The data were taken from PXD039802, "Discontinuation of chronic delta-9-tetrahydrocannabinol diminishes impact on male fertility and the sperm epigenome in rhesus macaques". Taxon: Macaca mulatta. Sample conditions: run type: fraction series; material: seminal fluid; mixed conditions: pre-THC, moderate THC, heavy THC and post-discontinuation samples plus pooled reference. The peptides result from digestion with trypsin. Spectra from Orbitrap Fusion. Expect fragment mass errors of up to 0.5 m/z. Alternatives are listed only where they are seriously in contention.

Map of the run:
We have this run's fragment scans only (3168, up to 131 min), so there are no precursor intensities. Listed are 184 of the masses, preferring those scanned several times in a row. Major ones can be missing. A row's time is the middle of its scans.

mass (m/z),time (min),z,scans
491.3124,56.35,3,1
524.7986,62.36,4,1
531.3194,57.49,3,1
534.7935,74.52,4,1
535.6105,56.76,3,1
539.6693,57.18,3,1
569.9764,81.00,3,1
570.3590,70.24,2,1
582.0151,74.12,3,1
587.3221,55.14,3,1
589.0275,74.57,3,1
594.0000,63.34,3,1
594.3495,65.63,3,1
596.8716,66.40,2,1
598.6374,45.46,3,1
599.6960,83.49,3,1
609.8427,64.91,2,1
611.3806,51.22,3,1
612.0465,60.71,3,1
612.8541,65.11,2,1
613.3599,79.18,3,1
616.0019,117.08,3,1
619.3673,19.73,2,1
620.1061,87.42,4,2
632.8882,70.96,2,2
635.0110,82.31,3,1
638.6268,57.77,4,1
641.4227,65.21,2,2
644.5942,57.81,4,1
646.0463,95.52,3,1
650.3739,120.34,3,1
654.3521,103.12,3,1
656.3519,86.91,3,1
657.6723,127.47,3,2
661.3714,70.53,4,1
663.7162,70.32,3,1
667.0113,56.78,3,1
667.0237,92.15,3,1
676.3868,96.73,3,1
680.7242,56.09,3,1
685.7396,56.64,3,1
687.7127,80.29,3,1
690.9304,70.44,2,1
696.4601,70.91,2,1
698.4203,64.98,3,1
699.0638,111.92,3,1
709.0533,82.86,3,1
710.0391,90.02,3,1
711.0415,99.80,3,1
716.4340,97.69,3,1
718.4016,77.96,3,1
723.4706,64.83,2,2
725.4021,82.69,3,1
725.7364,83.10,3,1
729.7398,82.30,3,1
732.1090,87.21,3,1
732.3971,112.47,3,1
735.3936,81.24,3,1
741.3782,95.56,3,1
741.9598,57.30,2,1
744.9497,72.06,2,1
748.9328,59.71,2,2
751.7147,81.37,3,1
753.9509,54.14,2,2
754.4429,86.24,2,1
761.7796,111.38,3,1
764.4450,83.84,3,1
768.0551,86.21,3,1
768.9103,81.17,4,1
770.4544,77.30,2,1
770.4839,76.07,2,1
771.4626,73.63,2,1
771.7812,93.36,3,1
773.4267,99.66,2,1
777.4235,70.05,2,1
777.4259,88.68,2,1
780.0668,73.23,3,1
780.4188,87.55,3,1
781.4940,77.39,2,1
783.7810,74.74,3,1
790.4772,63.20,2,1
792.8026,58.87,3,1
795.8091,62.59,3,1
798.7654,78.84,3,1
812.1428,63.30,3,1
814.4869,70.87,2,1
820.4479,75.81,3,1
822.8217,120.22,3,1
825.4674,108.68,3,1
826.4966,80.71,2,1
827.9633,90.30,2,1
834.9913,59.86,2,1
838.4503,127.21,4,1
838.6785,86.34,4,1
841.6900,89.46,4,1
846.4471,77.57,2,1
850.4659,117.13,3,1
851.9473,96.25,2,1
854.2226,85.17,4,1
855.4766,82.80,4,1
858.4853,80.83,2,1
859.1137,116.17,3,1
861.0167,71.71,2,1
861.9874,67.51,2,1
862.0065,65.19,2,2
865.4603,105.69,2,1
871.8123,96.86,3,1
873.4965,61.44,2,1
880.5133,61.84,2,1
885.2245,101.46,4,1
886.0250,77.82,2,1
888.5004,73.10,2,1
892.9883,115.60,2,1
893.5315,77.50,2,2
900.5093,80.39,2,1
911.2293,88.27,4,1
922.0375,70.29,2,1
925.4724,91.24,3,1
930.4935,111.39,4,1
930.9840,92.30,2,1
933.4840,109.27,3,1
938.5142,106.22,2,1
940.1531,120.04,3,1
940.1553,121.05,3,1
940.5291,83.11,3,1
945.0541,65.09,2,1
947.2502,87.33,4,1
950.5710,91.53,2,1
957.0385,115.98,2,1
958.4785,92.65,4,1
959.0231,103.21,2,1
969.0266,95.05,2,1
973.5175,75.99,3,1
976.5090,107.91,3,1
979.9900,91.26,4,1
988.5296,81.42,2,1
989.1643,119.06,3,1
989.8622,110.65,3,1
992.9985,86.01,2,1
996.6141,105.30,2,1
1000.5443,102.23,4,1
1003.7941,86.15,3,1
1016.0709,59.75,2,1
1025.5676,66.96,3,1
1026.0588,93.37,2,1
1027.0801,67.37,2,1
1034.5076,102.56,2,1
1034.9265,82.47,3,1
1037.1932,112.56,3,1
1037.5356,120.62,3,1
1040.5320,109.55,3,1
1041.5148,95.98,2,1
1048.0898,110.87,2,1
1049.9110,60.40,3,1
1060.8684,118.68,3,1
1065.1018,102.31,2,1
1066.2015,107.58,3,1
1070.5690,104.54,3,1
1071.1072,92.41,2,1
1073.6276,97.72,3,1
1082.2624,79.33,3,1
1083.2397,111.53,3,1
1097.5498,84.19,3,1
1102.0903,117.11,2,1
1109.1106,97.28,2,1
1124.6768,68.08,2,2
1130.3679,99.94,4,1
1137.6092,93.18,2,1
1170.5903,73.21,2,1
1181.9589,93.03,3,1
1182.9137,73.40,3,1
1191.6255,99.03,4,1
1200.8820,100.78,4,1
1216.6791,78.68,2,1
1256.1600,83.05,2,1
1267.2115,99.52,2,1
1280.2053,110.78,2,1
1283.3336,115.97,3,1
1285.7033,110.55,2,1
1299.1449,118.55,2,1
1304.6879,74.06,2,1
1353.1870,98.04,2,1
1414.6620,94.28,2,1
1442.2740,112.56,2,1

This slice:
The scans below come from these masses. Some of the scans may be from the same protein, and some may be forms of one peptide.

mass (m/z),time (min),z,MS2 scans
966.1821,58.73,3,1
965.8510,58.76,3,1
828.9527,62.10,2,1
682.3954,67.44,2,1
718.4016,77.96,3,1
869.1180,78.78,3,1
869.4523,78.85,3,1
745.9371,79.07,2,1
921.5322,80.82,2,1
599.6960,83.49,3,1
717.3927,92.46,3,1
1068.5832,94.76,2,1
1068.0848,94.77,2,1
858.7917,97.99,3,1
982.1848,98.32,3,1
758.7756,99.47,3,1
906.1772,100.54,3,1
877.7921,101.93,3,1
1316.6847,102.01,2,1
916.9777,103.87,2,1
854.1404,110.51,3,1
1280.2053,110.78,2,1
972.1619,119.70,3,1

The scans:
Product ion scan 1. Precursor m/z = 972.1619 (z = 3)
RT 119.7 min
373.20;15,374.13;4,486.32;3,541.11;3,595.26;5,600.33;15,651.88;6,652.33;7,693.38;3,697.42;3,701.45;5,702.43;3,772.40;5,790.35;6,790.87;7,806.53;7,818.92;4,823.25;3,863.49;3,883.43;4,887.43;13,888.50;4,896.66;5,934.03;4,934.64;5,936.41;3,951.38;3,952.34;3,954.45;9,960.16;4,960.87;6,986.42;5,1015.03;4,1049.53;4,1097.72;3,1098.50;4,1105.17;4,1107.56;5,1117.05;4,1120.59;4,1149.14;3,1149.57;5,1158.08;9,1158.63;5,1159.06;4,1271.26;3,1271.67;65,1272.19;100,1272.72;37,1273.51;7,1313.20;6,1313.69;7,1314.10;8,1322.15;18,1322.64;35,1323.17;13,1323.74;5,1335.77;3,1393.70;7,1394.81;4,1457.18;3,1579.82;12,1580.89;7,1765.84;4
Identified fragments:
ion	m/z
y3	373.20
y4	486.32
y5	600.33
y6	701.45
y7	772.40
y8	887.43
y9	986.42
y10	1149.57
y12	1335.77
b3	693.38
b4	806.53
b5	863.49
b7	1049.53
b8	1120.59
b10	1393.70
b11	1579.82
b11^2	790.35
b12^2	818.92
b13	1765.84
b13^2	883.43
b17^2	1107.56
b18^2	1158.08
b20^2	1271.67
b21^2	1322.64
b17-H2O^2	1098.50
b18-H2O^2	1149.14
b21-H2O^2	1313.20
y3 M+1	374.13
y6 M+1	702.43
y8 M+1	888.50
b10 M+1	1394.81
b11 M+1	1580.89
Best hit: [TMTpro]-QLFIGGEAC[Carbamidomethyl]LWGEYVDATNLTPR [99%]
From: Beta-hexosaminidase (HEXB, A0A5F7ZGX4)

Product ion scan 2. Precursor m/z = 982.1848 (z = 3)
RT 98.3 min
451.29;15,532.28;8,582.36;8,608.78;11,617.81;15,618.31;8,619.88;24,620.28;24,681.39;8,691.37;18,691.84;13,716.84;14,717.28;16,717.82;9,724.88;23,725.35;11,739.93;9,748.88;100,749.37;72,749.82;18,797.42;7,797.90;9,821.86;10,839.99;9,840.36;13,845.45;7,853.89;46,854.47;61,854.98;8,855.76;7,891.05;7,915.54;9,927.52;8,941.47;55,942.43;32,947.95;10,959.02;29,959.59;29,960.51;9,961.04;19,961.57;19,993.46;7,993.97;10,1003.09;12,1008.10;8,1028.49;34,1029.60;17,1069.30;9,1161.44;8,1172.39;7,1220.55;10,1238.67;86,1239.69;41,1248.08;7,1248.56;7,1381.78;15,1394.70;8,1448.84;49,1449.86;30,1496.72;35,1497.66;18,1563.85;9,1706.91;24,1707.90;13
Identified fragments:
ion	m/z
y1	451.29
y3	681.39
y5	941.47
y6	1028.49
y8	1238.67
y8^2	619.88
y10	1448.84
y10^2	724.88
y11	1563.85
b2	532.28
b5	915.54
b7^2	582.36
b8^2	617.81
b9	1381.78
b9^2	691.37
b10	1496.72
b10^2	748.88
b11^2	797.90
b12	1706.91
b12^2	853.89
b14^2	959.02
b19^2	1248.08
y8-H2O	1220.55
b10-H2O^2	739.93
b15-H2O^2	993.46
y5 M+1	942.43
y6 M+1	1029.60
y8 M+1	1239.69
y10 M+1	1449.86
b10 M+1	1497.66
b12 M+1	1707.90
Best hit: [TMTpro]-VQFHVM[Oxidation]TAFDPLPISPYDDK[TMTpro] [99%]
From: Peptidase M20 domain containing 1 (PM20D1, A0A5F7ZJ41)

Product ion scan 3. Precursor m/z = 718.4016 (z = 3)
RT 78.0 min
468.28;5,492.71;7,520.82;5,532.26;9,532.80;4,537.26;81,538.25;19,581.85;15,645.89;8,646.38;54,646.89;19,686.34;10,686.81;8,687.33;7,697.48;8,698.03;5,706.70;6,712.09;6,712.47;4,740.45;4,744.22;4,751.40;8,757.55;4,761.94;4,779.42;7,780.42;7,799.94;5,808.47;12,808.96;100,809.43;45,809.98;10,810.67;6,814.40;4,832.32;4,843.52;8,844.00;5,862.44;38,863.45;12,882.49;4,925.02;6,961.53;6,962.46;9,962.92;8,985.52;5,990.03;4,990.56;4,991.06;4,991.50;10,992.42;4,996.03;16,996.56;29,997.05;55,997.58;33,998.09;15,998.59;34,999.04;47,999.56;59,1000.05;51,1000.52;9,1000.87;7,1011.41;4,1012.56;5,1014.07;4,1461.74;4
Identified fragments:
ion	m/z
y5	537.26
y8	862.44
y9	991.50
y11^2	761.94
y12^2	843.52
b1	468.28
b3^2	532.26
b4^2	581.85
b5^2	646.38
b7^2	751.40
b8^2	808.96
b9^2	882.49
b12^2	990.03
b6-H2O^2 or b6-NH3^2	686.34
y5 M+1	538.25
y8 M+1	863.45
y9 M+1	992.42
Best hit: [TMTpro]-YYK[TMTpro]VEPLDFGGTR [99%]
From: Beta-hexosaminidase (HEXB, A0A5F7ZGX4)

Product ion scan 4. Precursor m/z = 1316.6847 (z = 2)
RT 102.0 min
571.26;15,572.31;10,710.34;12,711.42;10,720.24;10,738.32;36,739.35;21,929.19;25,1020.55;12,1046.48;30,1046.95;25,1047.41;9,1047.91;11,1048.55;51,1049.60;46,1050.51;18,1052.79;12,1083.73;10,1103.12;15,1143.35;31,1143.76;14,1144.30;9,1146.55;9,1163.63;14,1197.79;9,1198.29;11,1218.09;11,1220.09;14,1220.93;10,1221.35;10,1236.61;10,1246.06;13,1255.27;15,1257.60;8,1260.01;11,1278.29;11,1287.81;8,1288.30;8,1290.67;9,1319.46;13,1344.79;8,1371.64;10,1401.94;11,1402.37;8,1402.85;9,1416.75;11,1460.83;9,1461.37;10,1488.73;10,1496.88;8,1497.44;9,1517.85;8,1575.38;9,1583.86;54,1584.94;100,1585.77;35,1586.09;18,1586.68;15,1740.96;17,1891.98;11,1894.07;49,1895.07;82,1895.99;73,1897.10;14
Identified fragments:
ion	m/z
y5	571.26
y11	1257.60
y12	1344.79
y15	1583.86
y19	1894.07
b3	738.32
b7	1048.55
a3	710.34
a7	1020.55
b3 M+1	739.35
Best hit: [TMTpro]-C[Carbamidomethyl]SWPGGVPAASLQFQGLPEGIR as its M+1 isotope [35%] or none of these [65%]
From: V-set and immunoglobulin domain containing 10 like (VSIG10L, F7DFE6), if the peptide is right

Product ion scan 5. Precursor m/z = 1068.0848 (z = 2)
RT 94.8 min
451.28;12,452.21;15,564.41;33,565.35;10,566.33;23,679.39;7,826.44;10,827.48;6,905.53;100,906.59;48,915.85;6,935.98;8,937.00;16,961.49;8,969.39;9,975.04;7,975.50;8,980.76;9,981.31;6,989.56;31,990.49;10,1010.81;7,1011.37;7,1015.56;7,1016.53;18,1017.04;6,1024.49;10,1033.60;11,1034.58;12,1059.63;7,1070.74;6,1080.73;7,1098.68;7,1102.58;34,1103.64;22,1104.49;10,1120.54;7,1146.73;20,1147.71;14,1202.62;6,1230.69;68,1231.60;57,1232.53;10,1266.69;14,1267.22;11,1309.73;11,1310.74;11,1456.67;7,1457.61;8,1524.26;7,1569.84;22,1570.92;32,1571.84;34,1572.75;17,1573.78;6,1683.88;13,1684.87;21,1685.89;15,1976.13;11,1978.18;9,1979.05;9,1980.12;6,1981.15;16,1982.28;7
Identified fragments:
ion	m/z
y1	451.28
y2	564.41
y3	679.39
y5	905.53
y6	1033.60
y7	1146.73
y8	1309.73
y10	1569.84
y11	1683.88
b1	452.21
b2	566.33
b4	826.44
b5	989.56
b6	1102.58
b7	1230.69
b9	1456.67
b10	1571.84
b11	1684.87
y6-H2O	1015.56
y6-NH3	1016.53
a5	961.49
a7	1202.62
y2 M+1	565.35
b4 M+1	827.48
y5 M+1	906.59
b5 M+1	990.49
b6 M+1	1103.64
y7 M+1	1147.71
b7 M+1	1231.60
y8 M+1	1310.74
b10 M+1	1572.75
b11 M+1	1685.89
Best hit: [TMTpro]-FNPYYLQPEDLK[TMTpro] [99%]
From: Peptidase M20 domain containing 1 (PM20D1, A0A5F7ZJ41)

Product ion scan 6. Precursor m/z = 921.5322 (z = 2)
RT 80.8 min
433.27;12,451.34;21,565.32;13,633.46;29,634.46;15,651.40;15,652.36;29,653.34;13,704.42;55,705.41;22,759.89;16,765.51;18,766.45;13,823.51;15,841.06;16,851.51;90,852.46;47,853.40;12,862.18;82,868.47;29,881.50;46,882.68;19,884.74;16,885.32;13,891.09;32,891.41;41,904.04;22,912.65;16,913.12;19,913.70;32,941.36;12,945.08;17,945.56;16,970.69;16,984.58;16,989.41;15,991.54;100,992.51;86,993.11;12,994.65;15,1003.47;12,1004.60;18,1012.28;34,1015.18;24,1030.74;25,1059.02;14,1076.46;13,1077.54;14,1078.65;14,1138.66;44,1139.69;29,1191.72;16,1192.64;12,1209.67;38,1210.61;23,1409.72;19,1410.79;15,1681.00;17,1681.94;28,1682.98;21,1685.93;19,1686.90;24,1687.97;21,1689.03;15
Identified fragments:
ion	m/z
y1	451.34
y2	565.32
y3	652.36
y4	765.51
y6	991.54
y7	1138.66
y8	1209.67
y10	1409.72
b1	433.27
b3	633.46
b4	704.42
b5	851.51
b7	1077.54
a5	823.51
prec-H2O^2	912.65
b3 M+1	634.46
y3 M+1	653.34
b5 M+1	852.46
y7 M+1	1139.69
y8 M+1	1210.61
y10 M+1	1410.79
Best hit: [TMTpro]-QSIAFPELSNK[TMTpro] [99%]
From: Beta-hexosaminidase (HEXB, A0A5F7ZGX4)

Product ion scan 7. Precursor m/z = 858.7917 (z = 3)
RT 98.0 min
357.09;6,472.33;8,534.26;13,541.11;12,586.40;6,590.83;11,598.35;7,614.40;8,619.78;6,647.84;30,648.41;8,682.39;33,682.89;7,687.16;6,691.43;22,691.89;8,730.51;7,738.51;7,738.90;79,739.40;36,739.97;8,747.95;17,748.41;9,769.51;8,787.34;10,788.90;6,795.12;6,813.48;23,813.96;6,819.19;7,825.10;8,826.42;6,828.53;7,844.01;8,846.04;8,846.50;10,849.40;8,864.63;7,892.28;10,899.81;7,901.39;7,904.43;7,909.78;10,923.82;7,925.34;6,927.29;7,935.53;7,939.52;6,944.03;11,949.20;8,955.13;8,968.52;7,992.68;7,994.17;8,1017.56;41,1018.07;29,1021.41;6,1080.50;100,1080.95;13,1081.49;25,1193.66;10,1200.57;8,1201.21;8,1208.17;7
Identified fragments:
ion	m/z
y9	1080.50
y9^2	541.11
y10	1193.66
b3	614.40
b5	826.42
b6	939.52
b7^2	534.26
b8^2	590.83
b9^2	647.84
b10^2	691.43
b11^2	747.95
b19^2	1200.57
b10-H2O^2	682.39
b11-H2O^2	738.90
a3	586.40
Best hit: [TMTpro]-DGHVILQLNSIPSSDFLC[Carbamidomethyl]VR [99%]
From: Complement C5 (C5, F7GHV1)

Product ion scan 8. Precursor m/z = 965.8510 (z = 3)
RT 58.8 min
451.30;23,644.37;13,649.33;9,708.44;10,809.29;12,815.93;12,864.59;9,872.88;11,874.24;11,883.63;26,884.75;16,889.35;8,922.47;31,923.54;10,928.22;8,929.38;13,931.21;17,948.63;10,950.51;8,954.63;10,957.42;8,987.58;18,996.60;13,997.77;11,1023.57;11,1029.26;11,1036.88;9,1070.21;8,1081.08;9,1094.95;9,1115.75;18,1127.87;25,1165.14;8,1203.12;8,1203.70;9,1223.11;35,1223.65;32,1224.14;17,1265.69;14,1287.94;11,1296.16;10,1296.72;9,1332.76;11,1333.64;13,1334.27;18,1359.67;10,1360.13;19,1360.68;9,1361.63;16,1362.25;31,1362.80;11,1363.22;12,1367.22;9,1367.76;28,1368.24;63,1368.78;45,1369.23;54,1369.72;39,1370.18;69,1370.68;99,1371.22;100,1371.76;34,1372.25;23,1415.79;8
Identified fragments:
ion	m/z
y1	451.30
y2	883.63
y3	996.60
y4	1127.87
y5	1287.94
y5^2	644.37
y6	1415.79
y6^2	708.44
y8^2	815.93
y9^2	872.88
y11^2	987.58
y15^2	1203.12
b4	649.33
b5	809.29
b6	922.47
b7	1023.57
b9	1265.69
b14^2	950.51
b16^2	1223.11
y2 M+1	884.75
b6 M+1	923.54
Best hit: [TMTpro]-GEGTC[Carbamidomethyl]ITQNSQQC[Carbamidomethyl]MLK[TMTpro]K[TMTpro] [99%]
From: Acrosomal vesicle protein 1 (ACRV1, F6VYA2)

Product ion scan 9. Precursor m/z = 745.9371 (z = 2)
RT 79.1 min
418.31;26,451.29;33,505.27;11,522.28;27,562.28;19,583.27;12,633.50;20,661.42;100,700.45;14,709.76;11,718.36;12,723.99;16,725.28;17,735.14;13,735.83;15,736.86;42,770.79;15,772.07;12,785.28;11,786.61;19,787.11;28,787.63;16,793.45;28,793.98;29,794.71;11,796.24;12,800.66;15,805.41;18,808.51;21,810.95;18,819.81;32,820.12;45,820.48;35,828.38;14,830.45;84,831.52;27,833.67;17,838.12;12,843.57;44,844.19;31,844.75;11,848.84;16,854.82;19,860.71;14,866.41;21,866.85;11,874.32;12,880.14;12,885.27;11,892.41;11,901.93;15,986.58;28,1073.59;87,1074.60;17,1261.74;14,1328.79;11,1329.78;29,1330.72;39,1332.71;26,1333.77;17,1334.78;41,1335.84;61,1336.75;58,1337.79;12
Identified fragments:
ion	m/z
y7	830.45
y9	986.58
y10	1073.59
b1	418.31
b2	505.27
b3	562.28
b4	661.42
a4	633.50
prec-H2O^2	736.86
y7 M+1	831.52
y10 M+1	1074.60
Best hit: [TMTpro]-LSGVPITC[Carbamidomethyl]LAR [90%]
From: V-set and immunoglobulin domain containing 10 like (VSIG10L, F7DFE6)

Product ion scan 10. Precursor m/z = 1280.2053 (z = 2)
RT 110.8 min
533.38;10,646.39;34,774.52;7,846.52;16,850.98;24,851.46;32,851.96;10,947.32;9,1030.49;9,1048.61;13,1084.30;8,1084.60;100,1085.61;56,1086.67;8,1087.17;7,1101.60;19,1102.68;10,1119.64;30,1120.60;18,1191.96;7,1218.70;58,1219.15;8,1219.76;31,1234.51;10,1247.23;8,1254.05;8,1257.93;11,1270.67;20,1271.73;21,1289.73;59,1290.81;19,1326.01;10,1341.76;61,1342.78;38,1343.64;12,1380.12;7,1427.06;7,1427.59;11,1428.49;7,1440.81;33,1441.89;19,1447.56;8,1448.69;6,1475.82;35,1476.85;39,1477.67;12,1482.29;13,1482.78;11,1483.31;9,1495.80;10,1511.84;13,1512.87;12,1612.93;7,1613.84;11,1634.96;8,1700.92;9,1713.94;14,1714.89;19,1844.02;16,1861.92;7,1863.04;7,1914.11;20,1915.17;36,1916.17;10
Identified fragments:
ion	m/z
y5	533.38
y8	774.52
y11	1084.60
y12	1270.67
y13	1341.76
y14	1440.81
y15	1511.84
y16	1612.93
y17	1713.94
y19	1914.11
b3	646.39
b5	846.52
b7	1048.61
b8	1119.64
b9	1218.70
b10	1289.73
b11	1475.82
b7-H2O	1030.49
b8-H2O	1101.60
y11 M+1	1085.61
b8-H2O M+1	1102.68
b8 M+1	1120.60
b10 M+1	1290.81
y13 M+1	1342.78
y14 M+1	1441.89
b11 M+1	1476.85
y15 M+1	1512.87
Best hit: [TMTpro]-LIDAETTAVAWPNVAAVSITGR [90%]
From: Triokinase/FMN cyclase (TKFC, A0A1D5QHT8)

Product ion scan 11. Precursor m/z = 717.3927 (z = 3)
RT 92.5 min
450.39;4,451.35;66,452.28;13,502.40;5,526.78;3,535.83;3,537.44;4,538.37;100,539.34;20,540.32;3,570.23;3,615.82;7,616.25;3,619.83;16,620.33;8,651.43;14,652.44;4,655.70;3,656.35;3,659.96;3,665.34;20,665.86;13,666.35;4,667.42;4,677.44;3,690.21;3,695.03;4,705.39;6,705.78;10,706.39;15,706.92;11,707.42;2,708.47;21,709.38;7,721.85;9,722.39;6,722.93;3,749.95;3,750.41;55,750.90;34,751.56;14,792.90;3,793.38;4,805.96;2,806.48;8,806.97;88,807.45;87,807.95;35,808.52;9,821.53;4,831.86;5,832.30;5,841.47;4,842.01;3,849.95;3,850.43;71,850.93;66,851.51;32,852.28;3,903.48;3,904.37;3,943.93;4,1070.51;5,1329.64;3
Identified fragments:
ion	m/z
y1	451.35
y2	538.37
y3	651.43
y4	708.47
y5	821.53
y13^2	849.95
b7	1070.51
b7^2	535.83
b8^2	615.82
b9	1329.64
b9^2	665.34
b10^2	721.85
b11^2	750.41
b12^2	806.97
b13^2	850.93
b7-H2O^2	526.78
b9-H2O^2	656.35
y2 M+1	539.34
y3 M+1	652.44
y4 M+1	709.38
Best hit: [TMTpro]-FTTDDSVC[Carbamidomethyl]VLGISK[TMTpro] [99%]
From: ATP-dependent 6-phosphofructokinase (PFKP, H9FVT1)

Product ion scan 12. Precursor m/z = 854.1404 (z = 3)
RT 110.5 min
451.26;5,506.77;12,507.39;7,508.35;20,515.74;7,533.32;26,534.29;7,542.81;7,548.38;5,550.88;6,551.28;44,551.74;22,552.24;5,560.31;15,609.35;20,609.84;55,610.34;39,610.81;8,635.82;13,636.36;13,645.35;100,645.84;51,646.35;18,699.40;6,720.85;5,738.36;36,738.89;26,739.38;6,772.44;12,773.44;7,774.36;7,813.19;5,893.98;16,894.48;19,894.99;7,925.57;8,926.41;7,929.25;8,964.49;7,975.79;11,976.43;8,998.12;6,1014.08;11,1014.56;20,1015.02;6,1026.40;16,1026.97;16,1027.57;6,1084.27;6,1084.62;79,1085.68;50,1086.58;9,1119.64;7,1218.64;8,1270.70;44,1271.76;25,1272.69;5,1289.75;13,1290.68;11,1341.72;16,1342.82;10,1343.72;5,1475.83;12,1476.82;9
Identified fragments:
ion	m/z
y5	533.32
y8	774.36
y11	1084.62
y11^2	542.81
y12	1270.70
y12^2	635.82
y13	1341.72
y14^2	720.85
b8	1119.64
b8^2	560.31
b9	1218.64
b9^2	609.84
b10	1289.75
b10^2	645.35
b11	1475.83
b11^2	738.36
b14^2	893.98
b15^2	929.25
b16^2	964.49
b17^2	1014.08
b4-H2O	699.40
y5 M+1	534.29
y11 M+1	1085.68
b10 M+1	1290.68
y13 M+1	1342.82
b11 M+1	1476.82
Best hit: [TMTpro]-LIDAETTAVAWPNVAAVSITGR as its M+1 isotope [90%]
From: Triokinase/FMN cyclase (TKFC, A0A1D5QHT8)

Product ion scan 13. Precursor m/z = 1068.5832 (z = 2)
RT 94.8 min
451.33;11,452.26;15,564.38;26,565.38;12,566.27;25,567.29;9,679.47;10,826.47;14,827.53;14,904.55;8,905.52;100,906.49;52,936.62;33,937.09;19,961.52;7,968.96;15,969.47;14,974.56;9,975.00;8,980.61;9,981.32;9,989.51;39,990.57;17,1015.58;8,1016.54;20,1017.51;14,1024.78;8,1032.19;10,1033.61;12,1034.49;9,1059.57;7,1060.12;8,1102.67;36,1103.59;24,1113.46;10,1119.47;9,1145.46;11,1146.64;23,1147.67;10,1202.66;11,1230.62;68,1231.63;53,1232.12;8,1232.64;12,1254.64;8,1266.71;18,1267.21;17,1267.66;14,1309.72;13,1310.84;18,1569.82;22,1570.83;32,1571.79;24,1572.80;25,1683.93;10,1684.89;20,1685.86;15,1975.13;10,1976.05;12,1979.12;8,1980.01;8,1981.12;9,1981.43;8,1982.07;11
Identified fragments:
ion	m/z
y1	451.33
y2	564.38
y3	679.47
y5	905.52
y6	1033.61
y7	1146.64
y8	1309.72
y10	1569.82
y11	1683.93
b1	452.26
b2	566.27
b4	826.47
b5	989.51
b6	1102.67
b7	1230.62
b10	1571.79
b11	1684.89
y6-H2O	1015.58
y6-NH3	1016.54
a5	961.52
a7	1202.66
y2 M+1	565.38
b2 M+1	567.29
y5 M+1	906.49
b5 M+1	990.57
y6-NH3 M+1	1017.51
y6 M+1	1034.49
b6 M+1	1103.59
y7 M+1	1147.67
b7 M+1	1231.63
b10 M+1	1572.80
b11 M+1	1685.86
Best hit: [TMTpro]-FNPYYLQPEDLK[TMTpro] as its M+1 isotope [95%]
From: Peptidase M20 domain containing 1 (PM20D1, A0A5F7ZJ41)

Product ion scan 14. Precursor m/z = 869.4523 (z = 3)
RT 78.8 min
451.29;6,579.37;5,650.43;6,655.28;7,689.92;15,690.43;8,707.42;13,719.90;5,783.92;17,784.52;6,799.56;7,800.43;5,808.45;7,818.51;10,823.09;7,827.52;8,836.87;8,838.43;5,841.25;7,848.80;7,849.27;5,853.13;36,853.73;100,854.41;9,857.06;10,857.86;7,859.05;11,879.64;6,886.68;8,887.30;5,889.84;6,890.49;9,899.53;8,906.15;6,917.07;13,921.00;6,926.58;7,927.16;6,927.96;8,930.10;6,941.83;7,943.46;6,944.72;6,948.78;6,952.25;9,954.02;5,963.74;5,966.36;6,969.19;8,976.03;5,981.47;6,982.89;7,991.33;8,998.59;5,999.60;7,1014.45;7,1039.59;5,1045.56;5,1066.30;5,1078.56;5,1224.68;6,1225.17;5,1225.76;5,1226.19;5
Identified fragments:
ion	m/z
y1	451.29
y2	579.37
y3	650.43
y4	707.42
y5	808.45
y8	1039.59
y17^3	689.92
b4	799.56
b6	999.60
b11^2	783.92
b12^2	827.52
b14^2	899.53
b12-H2O^2	818.51
b14-H2O^2	890.49
Best hit: [TMTpro]-SFFISLGHDEESSGTGAQK[TMTpro] as its M+1 isotope [99%]
From: Peptidase M20 domain containing 1 (PM20D1, A0A5F7ZJ41)

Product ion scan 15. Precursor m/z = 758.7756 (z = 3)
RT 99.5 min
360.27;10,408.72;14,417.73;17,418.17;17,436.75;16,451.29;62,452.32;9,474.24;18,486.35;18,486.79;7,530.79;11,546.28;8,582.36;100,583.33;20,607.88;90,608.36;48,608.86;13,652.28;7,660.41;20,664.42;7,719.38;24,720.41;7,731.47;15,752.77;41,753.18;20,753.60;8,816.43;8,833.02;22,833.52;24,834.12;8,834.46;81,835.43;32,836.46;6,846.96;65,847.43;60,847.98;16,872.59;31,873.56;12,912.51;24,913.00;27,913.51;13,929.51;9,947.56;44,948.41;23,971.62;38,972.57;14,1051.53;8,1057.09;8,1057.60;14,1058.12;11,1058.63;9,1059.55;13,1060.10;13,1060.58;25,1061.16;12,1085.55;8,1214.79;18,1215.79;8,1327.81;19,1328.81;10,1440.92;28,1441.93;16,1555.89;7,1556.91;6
Identified fragments:
ion	m/z
y8	1327.81
y8^2	664.42
y9	1440.92
b6	947.56
b6-H2O	929.51
b7-H2O	1057.60
y4^2 or b5^2	417.73
b5-H2O or y4-H2O	816.43
b5 or b12^2	834.46
prec-H2O^3	752.77
b6 M+1	948.41
y8 M+1	1328.81
y9 M+1	1441.93
Best hit: [TMTpro]-AVEVMIQHVENLK[TMTpro]R [35%] or none of these [65%]
From: Protein Jaw1 (EGK_03468, G7N6K1), if the peptide is right

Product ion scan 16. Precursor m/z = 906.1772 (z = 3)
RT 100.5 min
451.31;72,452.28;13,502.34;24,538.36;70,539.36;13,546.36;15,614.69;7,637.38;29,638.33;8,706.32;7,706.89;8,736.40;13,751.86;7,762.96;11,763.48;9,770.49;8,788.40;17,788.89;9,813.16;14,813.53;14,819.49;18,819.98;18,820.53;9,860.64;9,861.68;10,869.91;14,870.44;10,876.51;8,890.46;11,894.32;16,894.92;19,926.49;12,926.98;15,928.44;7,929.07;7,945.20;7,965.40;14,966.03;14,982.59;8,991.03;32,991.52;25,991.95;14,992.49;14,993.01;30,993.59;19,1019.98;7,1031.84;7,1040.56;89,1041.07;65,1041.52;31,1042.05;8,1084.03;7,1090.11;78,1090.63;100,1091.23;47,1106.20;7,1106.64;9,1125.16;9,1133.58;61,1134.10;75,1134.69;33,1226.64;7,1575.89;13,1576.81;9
Identified fragments:
ion	m/z
y1	451.31
y2	538.36
y3	637.38
y4	736.40
b2	546.36
b9	1226.64
b12	1575.89
b12^2	788.40
b13^2	869.91
b14^2	926.98
b15^2	991.03
b16^2	1040.56
b17^2	1090.11
b18^2	1134.10
b16-H2O^2	1031.84
y1 M+1	452.28
y2 M+1	539.36
y3 M+1	638.33
b12 M+1	1576.81
Best hit: [TMTpro]-QLPGGQNQVSYVYLEVVSK[TMTpro] [90%]
From: Complement C5 (C5, F7GHV1)

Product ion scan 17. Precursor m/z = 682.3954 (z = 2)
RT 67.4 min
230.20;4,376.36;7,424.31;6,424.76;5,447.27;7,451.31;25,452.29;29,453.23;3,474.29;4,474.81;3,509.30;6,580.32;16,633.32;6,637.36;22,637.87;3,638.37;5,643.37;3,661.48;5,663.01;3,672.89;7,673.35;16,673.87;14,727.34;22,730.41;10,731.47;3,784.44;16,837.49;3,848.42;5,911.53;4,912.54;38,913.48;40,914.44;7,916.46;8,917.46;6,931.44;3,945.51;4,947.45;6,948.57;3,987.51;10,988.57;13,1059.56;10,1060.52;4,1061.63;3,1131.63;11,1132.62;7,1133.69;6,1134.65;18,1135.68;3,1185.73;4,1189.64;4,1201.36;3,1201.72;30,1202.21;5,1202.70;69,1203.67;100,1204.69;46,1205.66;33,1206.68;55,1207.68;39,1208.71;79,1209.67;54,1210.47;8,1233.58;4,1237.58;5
Identified fragments:
ion	m/z
y7	643.37
y8	730.41
y9	916.46
y10	987.51
b1	376.36
b2	447.27
b3	633.32
b6	848.42
b7	947.45
b9	1131.63
prec-H2O^2	672.89
prec-NH3^2	673.87
y8 M+1	731.47
b7 M+1	948.57
b9 M+1	1132.62
Best hit: [TMTpro]-AAWSGAVLAGR as its M+1 isotope [90%]
From: Alpha-1-B glycoprotein (A1BG, F7FJQ0)

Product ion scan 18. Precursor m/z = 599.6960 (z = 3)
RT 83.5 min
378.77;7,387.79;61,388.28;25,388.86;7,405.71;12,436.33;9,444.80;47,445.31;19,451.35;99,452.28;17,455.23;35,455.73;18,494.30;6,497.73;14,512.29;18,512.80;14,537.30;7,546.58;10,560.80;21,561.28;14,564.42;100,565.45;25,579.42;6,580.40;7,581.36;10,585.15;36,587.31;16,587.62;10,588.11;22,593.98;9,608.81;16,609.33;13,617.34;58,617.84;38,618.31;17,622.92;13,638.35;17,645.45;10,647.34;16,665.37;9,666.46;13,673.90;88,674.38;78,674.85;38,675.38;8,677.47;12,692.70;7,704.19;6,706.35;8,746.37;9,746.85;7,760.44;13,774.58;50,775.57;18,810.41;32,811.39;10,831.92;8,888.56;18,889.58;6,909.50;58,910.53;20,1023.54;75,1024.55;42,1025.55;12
Identified fragments:
ion	m/z
y1	451.35
y2	564.42
y3	677.47
y4	774.58
y4^2	387.79
y5	888.56
y5^2	444.80
y6^2	494.30
b3	647.34
b4	810.41
b5	909.50
b5^2	455.23
b6	1023.54
b6^2	512.29
b7^2	560.80
b8^2	617.34
b9^2	673.90
prec-H2O^3	593.98
y1 M+1	452.28
y2 M+1	565.45
y4 M+1	775.57
b4 M+1	811.39
y5 M+1	889.58
b5 M+1	910.53
b6 M+1	1024.55
Best hit: [TMTpro]-DINYVNPIIK[TMTpro] [99%]
From: Complement C5 (C5, F7GHV1)

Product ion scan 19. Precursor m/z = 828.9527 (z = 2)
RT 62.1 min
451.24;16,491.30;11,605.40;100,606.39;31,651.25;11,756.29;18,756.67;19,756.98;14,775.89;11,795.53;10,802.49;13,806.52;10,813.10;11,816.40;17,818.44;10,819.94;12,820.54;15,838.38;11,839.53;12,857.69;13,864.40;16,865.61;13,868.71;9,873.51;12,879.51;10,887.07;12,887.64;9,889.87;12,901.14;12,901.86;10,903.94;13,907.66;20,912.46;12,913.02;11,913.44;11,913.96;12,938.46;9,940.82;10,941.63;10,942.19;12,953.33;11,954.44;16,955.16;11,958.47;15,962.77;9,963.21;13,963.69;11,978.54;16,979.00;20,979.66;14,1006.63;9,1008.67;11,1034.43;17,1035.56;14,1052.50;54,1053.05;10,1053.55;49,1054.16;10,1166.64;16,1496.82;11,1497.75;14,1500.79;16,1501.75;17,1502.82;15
Identified fragments:
ion	m/z
y1	451.24
y3	605.40
y8	1006.63
y9	1166.64
b1	491.30
b2	651.25
b4	795.53
b6	953.33
b7	1052.50
b7-H2O	1034.43
prec-H2O^2	819.94
y3 M+1	606.39
b7-H2O M+1	1035.56
Best hit: [TMTpro]-WC[Carbamidomethyl]GSGTVPGK[TMTpro] [99%]
From: Platelet-derived growth factor C (PDGFC, A0A5F8ACQ3)

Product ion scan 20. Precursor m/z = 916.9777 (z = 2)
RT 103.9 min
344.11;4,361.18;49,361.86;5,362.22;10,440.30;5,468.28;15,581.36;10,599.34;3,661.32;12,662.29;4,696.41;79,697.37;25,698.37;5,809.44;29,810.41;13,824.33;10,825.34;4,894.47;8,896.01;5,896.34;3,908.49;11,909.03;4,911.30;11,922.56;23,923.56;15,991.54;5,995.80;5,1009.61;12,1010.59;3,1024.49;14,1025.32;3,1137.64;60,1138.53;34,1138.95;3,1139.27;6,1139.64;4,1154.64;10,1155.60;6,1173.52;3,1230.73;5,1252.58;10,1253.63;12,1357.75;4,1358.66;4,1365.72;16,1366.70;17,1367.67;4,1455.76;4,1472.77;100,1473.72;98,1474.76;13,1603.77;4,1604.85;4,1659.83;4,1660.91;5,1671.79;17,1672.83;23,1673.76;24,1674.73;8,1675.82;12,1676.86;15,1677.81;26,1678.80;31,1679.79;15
Identified fragments:
ion	m/z
y2	361.18
y5	661.32
y6	824.33
y7	911.30
y8	1024.49
y9	1137.64
y10	1252.58
y11	1365.72
b1	468.28
b2	581.36
b3	696.41
b4	809.44
b5	922.56
b6	1009.61
b9	1357.75
b10	1472.77
y2-NH3	344.11
b6-H2O	991.54
b7-H2O	1154.64
b10-NH3	1455.76
a1	440.30
y5 M+1	662.29
b3 M+1	697.37
b4 M+1	810.41
y6 M+1	825.34
b5 M+1	923.56
b6 M+1	1010.59
y8 M+1	1025.32
y9 M+1	1138.53
b7-H2O M+1	1155.60
y11 M+1	1366.70
b10 M+1	1473.72
Best hit: [TMTpro]-YLDLISYGQDWR [99%]
From: Beta-hexosaminidase (HEXB, A0A5F7ZGX4)

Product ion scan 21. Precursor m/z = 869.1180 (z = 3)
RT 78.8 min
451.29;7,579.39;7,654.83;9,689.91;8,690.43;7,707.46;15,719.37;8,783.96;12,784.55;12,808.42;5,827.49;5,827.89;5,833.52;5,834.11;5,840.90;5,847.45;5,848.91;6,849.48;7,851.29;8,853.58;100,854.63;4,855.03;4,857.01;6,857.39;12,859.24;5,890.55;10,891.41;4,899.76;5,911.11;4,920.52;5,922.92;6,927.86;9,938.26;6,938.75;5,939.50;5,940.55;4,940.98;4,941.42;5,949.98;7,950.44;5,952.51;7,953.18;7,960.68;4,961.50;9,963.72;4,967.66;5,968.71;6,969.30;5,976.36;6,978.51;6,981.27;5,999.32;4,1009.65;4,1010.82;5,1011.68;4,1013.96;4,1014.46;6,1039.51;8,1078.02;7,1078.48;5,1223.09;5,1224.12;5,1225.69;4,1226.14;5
Identified fragments:
ion	m/z
y1	451.29
y2	579.39
y4	707.46
y5	808.42
y7	952.51
y8	1039.51
b9^2	654.83
b10^2	719.37
b11^2	783.96
b15^2	949.98
b16^2	978.51
b17^2	1013.96
b18^2	1078.02
y4-NH3	690.43
y6-H2O	847.45
b14-H2O^2	890.55
Best hit: [TMTpro]-SFFISLGHDEESSGTGAQK[TMTpro] [99%]
From: Peptidase M20 domain containing 1 (PM20D1, A0A5F7ZJ41)

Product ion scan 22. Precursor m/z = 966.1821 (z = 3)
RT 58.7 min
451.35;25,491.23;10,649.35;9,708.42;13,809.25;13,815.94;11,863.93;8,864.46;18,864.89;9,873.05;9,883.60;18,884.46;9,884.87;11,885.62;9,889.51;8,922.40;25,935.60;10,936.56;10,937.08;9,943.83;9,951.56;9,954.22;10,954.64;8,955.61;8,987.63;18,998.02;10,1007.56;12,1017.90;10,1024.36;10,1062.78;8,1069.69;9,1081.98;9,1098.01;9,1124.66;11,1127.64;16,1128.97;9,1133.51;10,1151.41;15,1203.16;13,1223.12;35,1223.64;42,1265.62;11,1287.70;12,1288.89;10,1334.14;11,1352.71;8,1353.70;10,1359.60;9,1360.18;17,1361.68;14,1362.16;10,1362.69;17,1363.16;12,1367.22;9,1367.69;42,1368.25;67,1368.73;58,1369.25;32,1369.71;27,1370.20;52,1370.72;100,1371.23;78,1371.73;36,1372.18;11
Identified fragments:
ion	m/z
y1	451.35
y2	883.60
y4	1127.64
y5	1287.70
y6^2	708.42
y8^2	815.94
y9^2	873.05
y10^2	937.08
y11^2	987.63
y15^2	1203.16
b2	491.23
b4	649.35
b5	809.25
b6	922.40
b8	1151.41
b9	1265.62
b10	1352.71
b13^2	884.87
b16^2	1223.12
b8-H2O	1133.51
b15-H2O^2	998.02
y2 M+1	884.46
y5 M+1	1288.89
Best hit: [TMTpro]-GEGTC[Carbamidomethyl]ITQNSQQC[Carbamidomethyl]MLK[TMTpro]K[TMTpro] as its M+1 isotope [99%]
From: Acrosomal vesicle protein 1 (ACRV1, F6VYA2)

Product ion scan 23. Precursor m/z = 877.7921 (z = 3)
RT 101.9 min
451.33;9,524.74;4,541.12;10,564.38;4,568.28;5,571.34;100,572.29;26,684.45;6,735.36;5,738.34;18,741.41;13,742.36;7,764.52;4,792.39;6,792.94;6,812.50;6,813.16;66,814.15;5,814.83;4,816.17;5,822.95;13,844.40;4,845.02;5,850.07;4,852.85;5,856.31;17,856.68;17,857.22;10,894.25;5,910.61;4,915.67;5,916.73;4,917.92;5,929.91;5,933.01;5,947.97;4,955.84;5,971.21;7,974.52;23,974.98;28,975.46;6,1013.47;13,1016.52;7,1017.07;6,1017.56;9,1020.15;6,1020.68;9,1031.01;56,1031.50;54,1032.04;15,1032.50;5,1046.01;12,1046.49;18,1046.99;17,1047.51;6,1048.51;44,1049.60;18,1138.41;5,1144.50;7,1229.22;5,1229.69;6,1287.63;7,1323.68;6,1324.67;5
Identified fragments:
ion	m/z
y5	571.34
y6	684.45
y7	741.41
y9	1016.52
y10	1144.50
y15^2	792.39
b3	738.34
b7	1048.51
b10	1287.63
b16^2	974.98
b17^2	1031.01
b21^2	1229.22
y5 M+1	572.29
y7 M+1	742.36
b7 M+1	1049.60
Best hit: [TMTpro]-C[Carbamidomethyl]SWPGGVPAASLQFQGLPEGIR [90%]
From: V-set and immunoglobulin domain containing 10 like (VSIG10L, F7DFE6)

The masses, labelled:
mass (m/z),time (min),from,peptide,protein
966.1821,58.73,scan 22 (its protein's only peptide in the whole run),[TMTpro]-GEGTC[Carbamidomethyl]ITQNSQQC[Carbamidomethyl]MLK[TMTpro]K[TMTpro] as its M+1 isotope,ACRV1 (rests on one peptide)
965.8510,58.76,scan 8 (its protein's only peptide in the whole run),[TMTpro]-GEGTC[Carbamidomethyl]ITQNSQQC[Carbamidomethyl]MLK[TMTpro]K[TMTpro],ACRV1 (rests on one peptide)
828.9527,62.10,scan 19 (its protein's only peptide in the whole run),[TMTpro]-WC[Carbamidomethyl]GSGTVPGK[TMTpro],PDGFC (rests on one peptide)
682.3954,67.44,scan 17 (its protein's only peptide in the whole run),[TMTpro]-AAWSGAVLAGR as its M+1 isotope,A1BG (rests on one peptide)
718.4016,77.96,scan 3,[TMTpro]-YYK[TMTpro]VEPLDFGGTR,HEXB
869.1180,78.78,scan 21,[TMTpro]-SFFISLGHDEESSGTGAQK[TMTpro],PM20D1
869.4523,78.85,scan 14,[TMTpro]-SFFISLGHDEESSGTGAQK[TMTpro] as its M+1 isotope,PM20D1
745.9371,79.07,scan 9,[TMTpro]-LSGVPITC[Carbamidomethyl]LAR,VSIG10L
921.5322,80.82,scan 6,[TMTpro]-QSIAFPELSNK[TMTpro],HEXB
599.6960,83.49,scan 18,[TMTpro]-DINYVNPIIK[TMTpro],Complement C5 (F7GHV1)
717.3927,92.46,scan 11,[TMTpro]-FTTDDSVC[Carbamidomethyl]VLGISK[TMTpro],PFKP
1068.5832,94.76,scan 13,[TMTpro]-FNPYYLQPEDLK[TMTpro] as its M+1 isotope,PM20D1
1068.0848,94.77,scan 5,[TMTpro]-FNPYYLQPEDLK[TMTpro],PM20D1
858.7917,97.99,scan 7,[TMTpro]-DGHVILQLNSIPSSDFLC[Carbamidomethyl]VR,Complement C5 (F7GHV1)
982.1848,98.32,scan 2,[TMTpro]-VQFHVM[Oxidation]TAFDPLPISPYDDK[TMTpro],PM20D1
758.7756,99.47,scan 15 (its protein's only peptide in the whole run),[TMTpro]-AVEVMIQHVENLK[TMTpro]R (only a guess),"Protein Jaw1 (G7N6K1), if the peptide is right (rests on one peptide)"
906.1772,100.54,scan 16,[TMTpro]-QLPGGQNQVSYVYLEVVSK[TMTpro],Complement C5 (F7GHV1)
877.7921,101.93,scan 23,[TMTpro]-C[Carbamidomethyl]SWPGGVPAASLQFQGLPEGIR,VSIG10L
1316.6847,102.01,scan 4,[TMTpro]-C[Carbamidomethyl]SWPGGVPAASLQFQGLPEGIR as its M+1 isotope (only a guess),"VSIG10L, if the peptide is right"
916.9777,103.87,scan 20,[TMTpro]-YLDLISYGQDWR,HEXB
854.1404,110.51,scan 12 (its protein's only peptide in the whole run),[TMTpro]-LIDAETTAVAWPNVAAVSITGR as its M+1 isotope,TKFC (rests on one peptide)
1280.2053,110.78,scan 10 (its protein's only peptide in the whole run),[TMTpro]-LIDAETTAVAWPNVAAVSITGR,TKFC (rests on one peptide)
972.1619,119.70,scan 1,[TMTpro]-QLFIGGEAC[Carbamidomethyl]LWGEYVDATNLTPR,HEXB

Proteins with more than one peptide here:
- Scans 1, 3, 6 and 20: 4 peptides of Beta-hexosaminidase (HEXB, A0A5F7ZGX4). These scans cover residues 248-258, 451-462, 464-476 and 480-502 of its 557 residues.
- Scans 2, 5, 13, 14 and 21: 3 peptides of Peptidase M20 domain containing 1 (PM20D1, A0A5F7ZJ41). These scans cover residues 182-200, 386-405 and 450-461 of its 528 residues.
- Scans 7, 16 and 18: 3 peptides of Complement C5 (C5, F7GHV1). These scans cover residues 91-109, 1263-1272 and 1457-1476 of its 1676 residues.
- Scans 9 and 23: 2 peptides of V-set and immunoglobulin domain containing 10 like (VSIG10L, F7DFE6). These scans cover residues 579-600 and 618-628 of its 999 residues. Scan 4 may belong here too.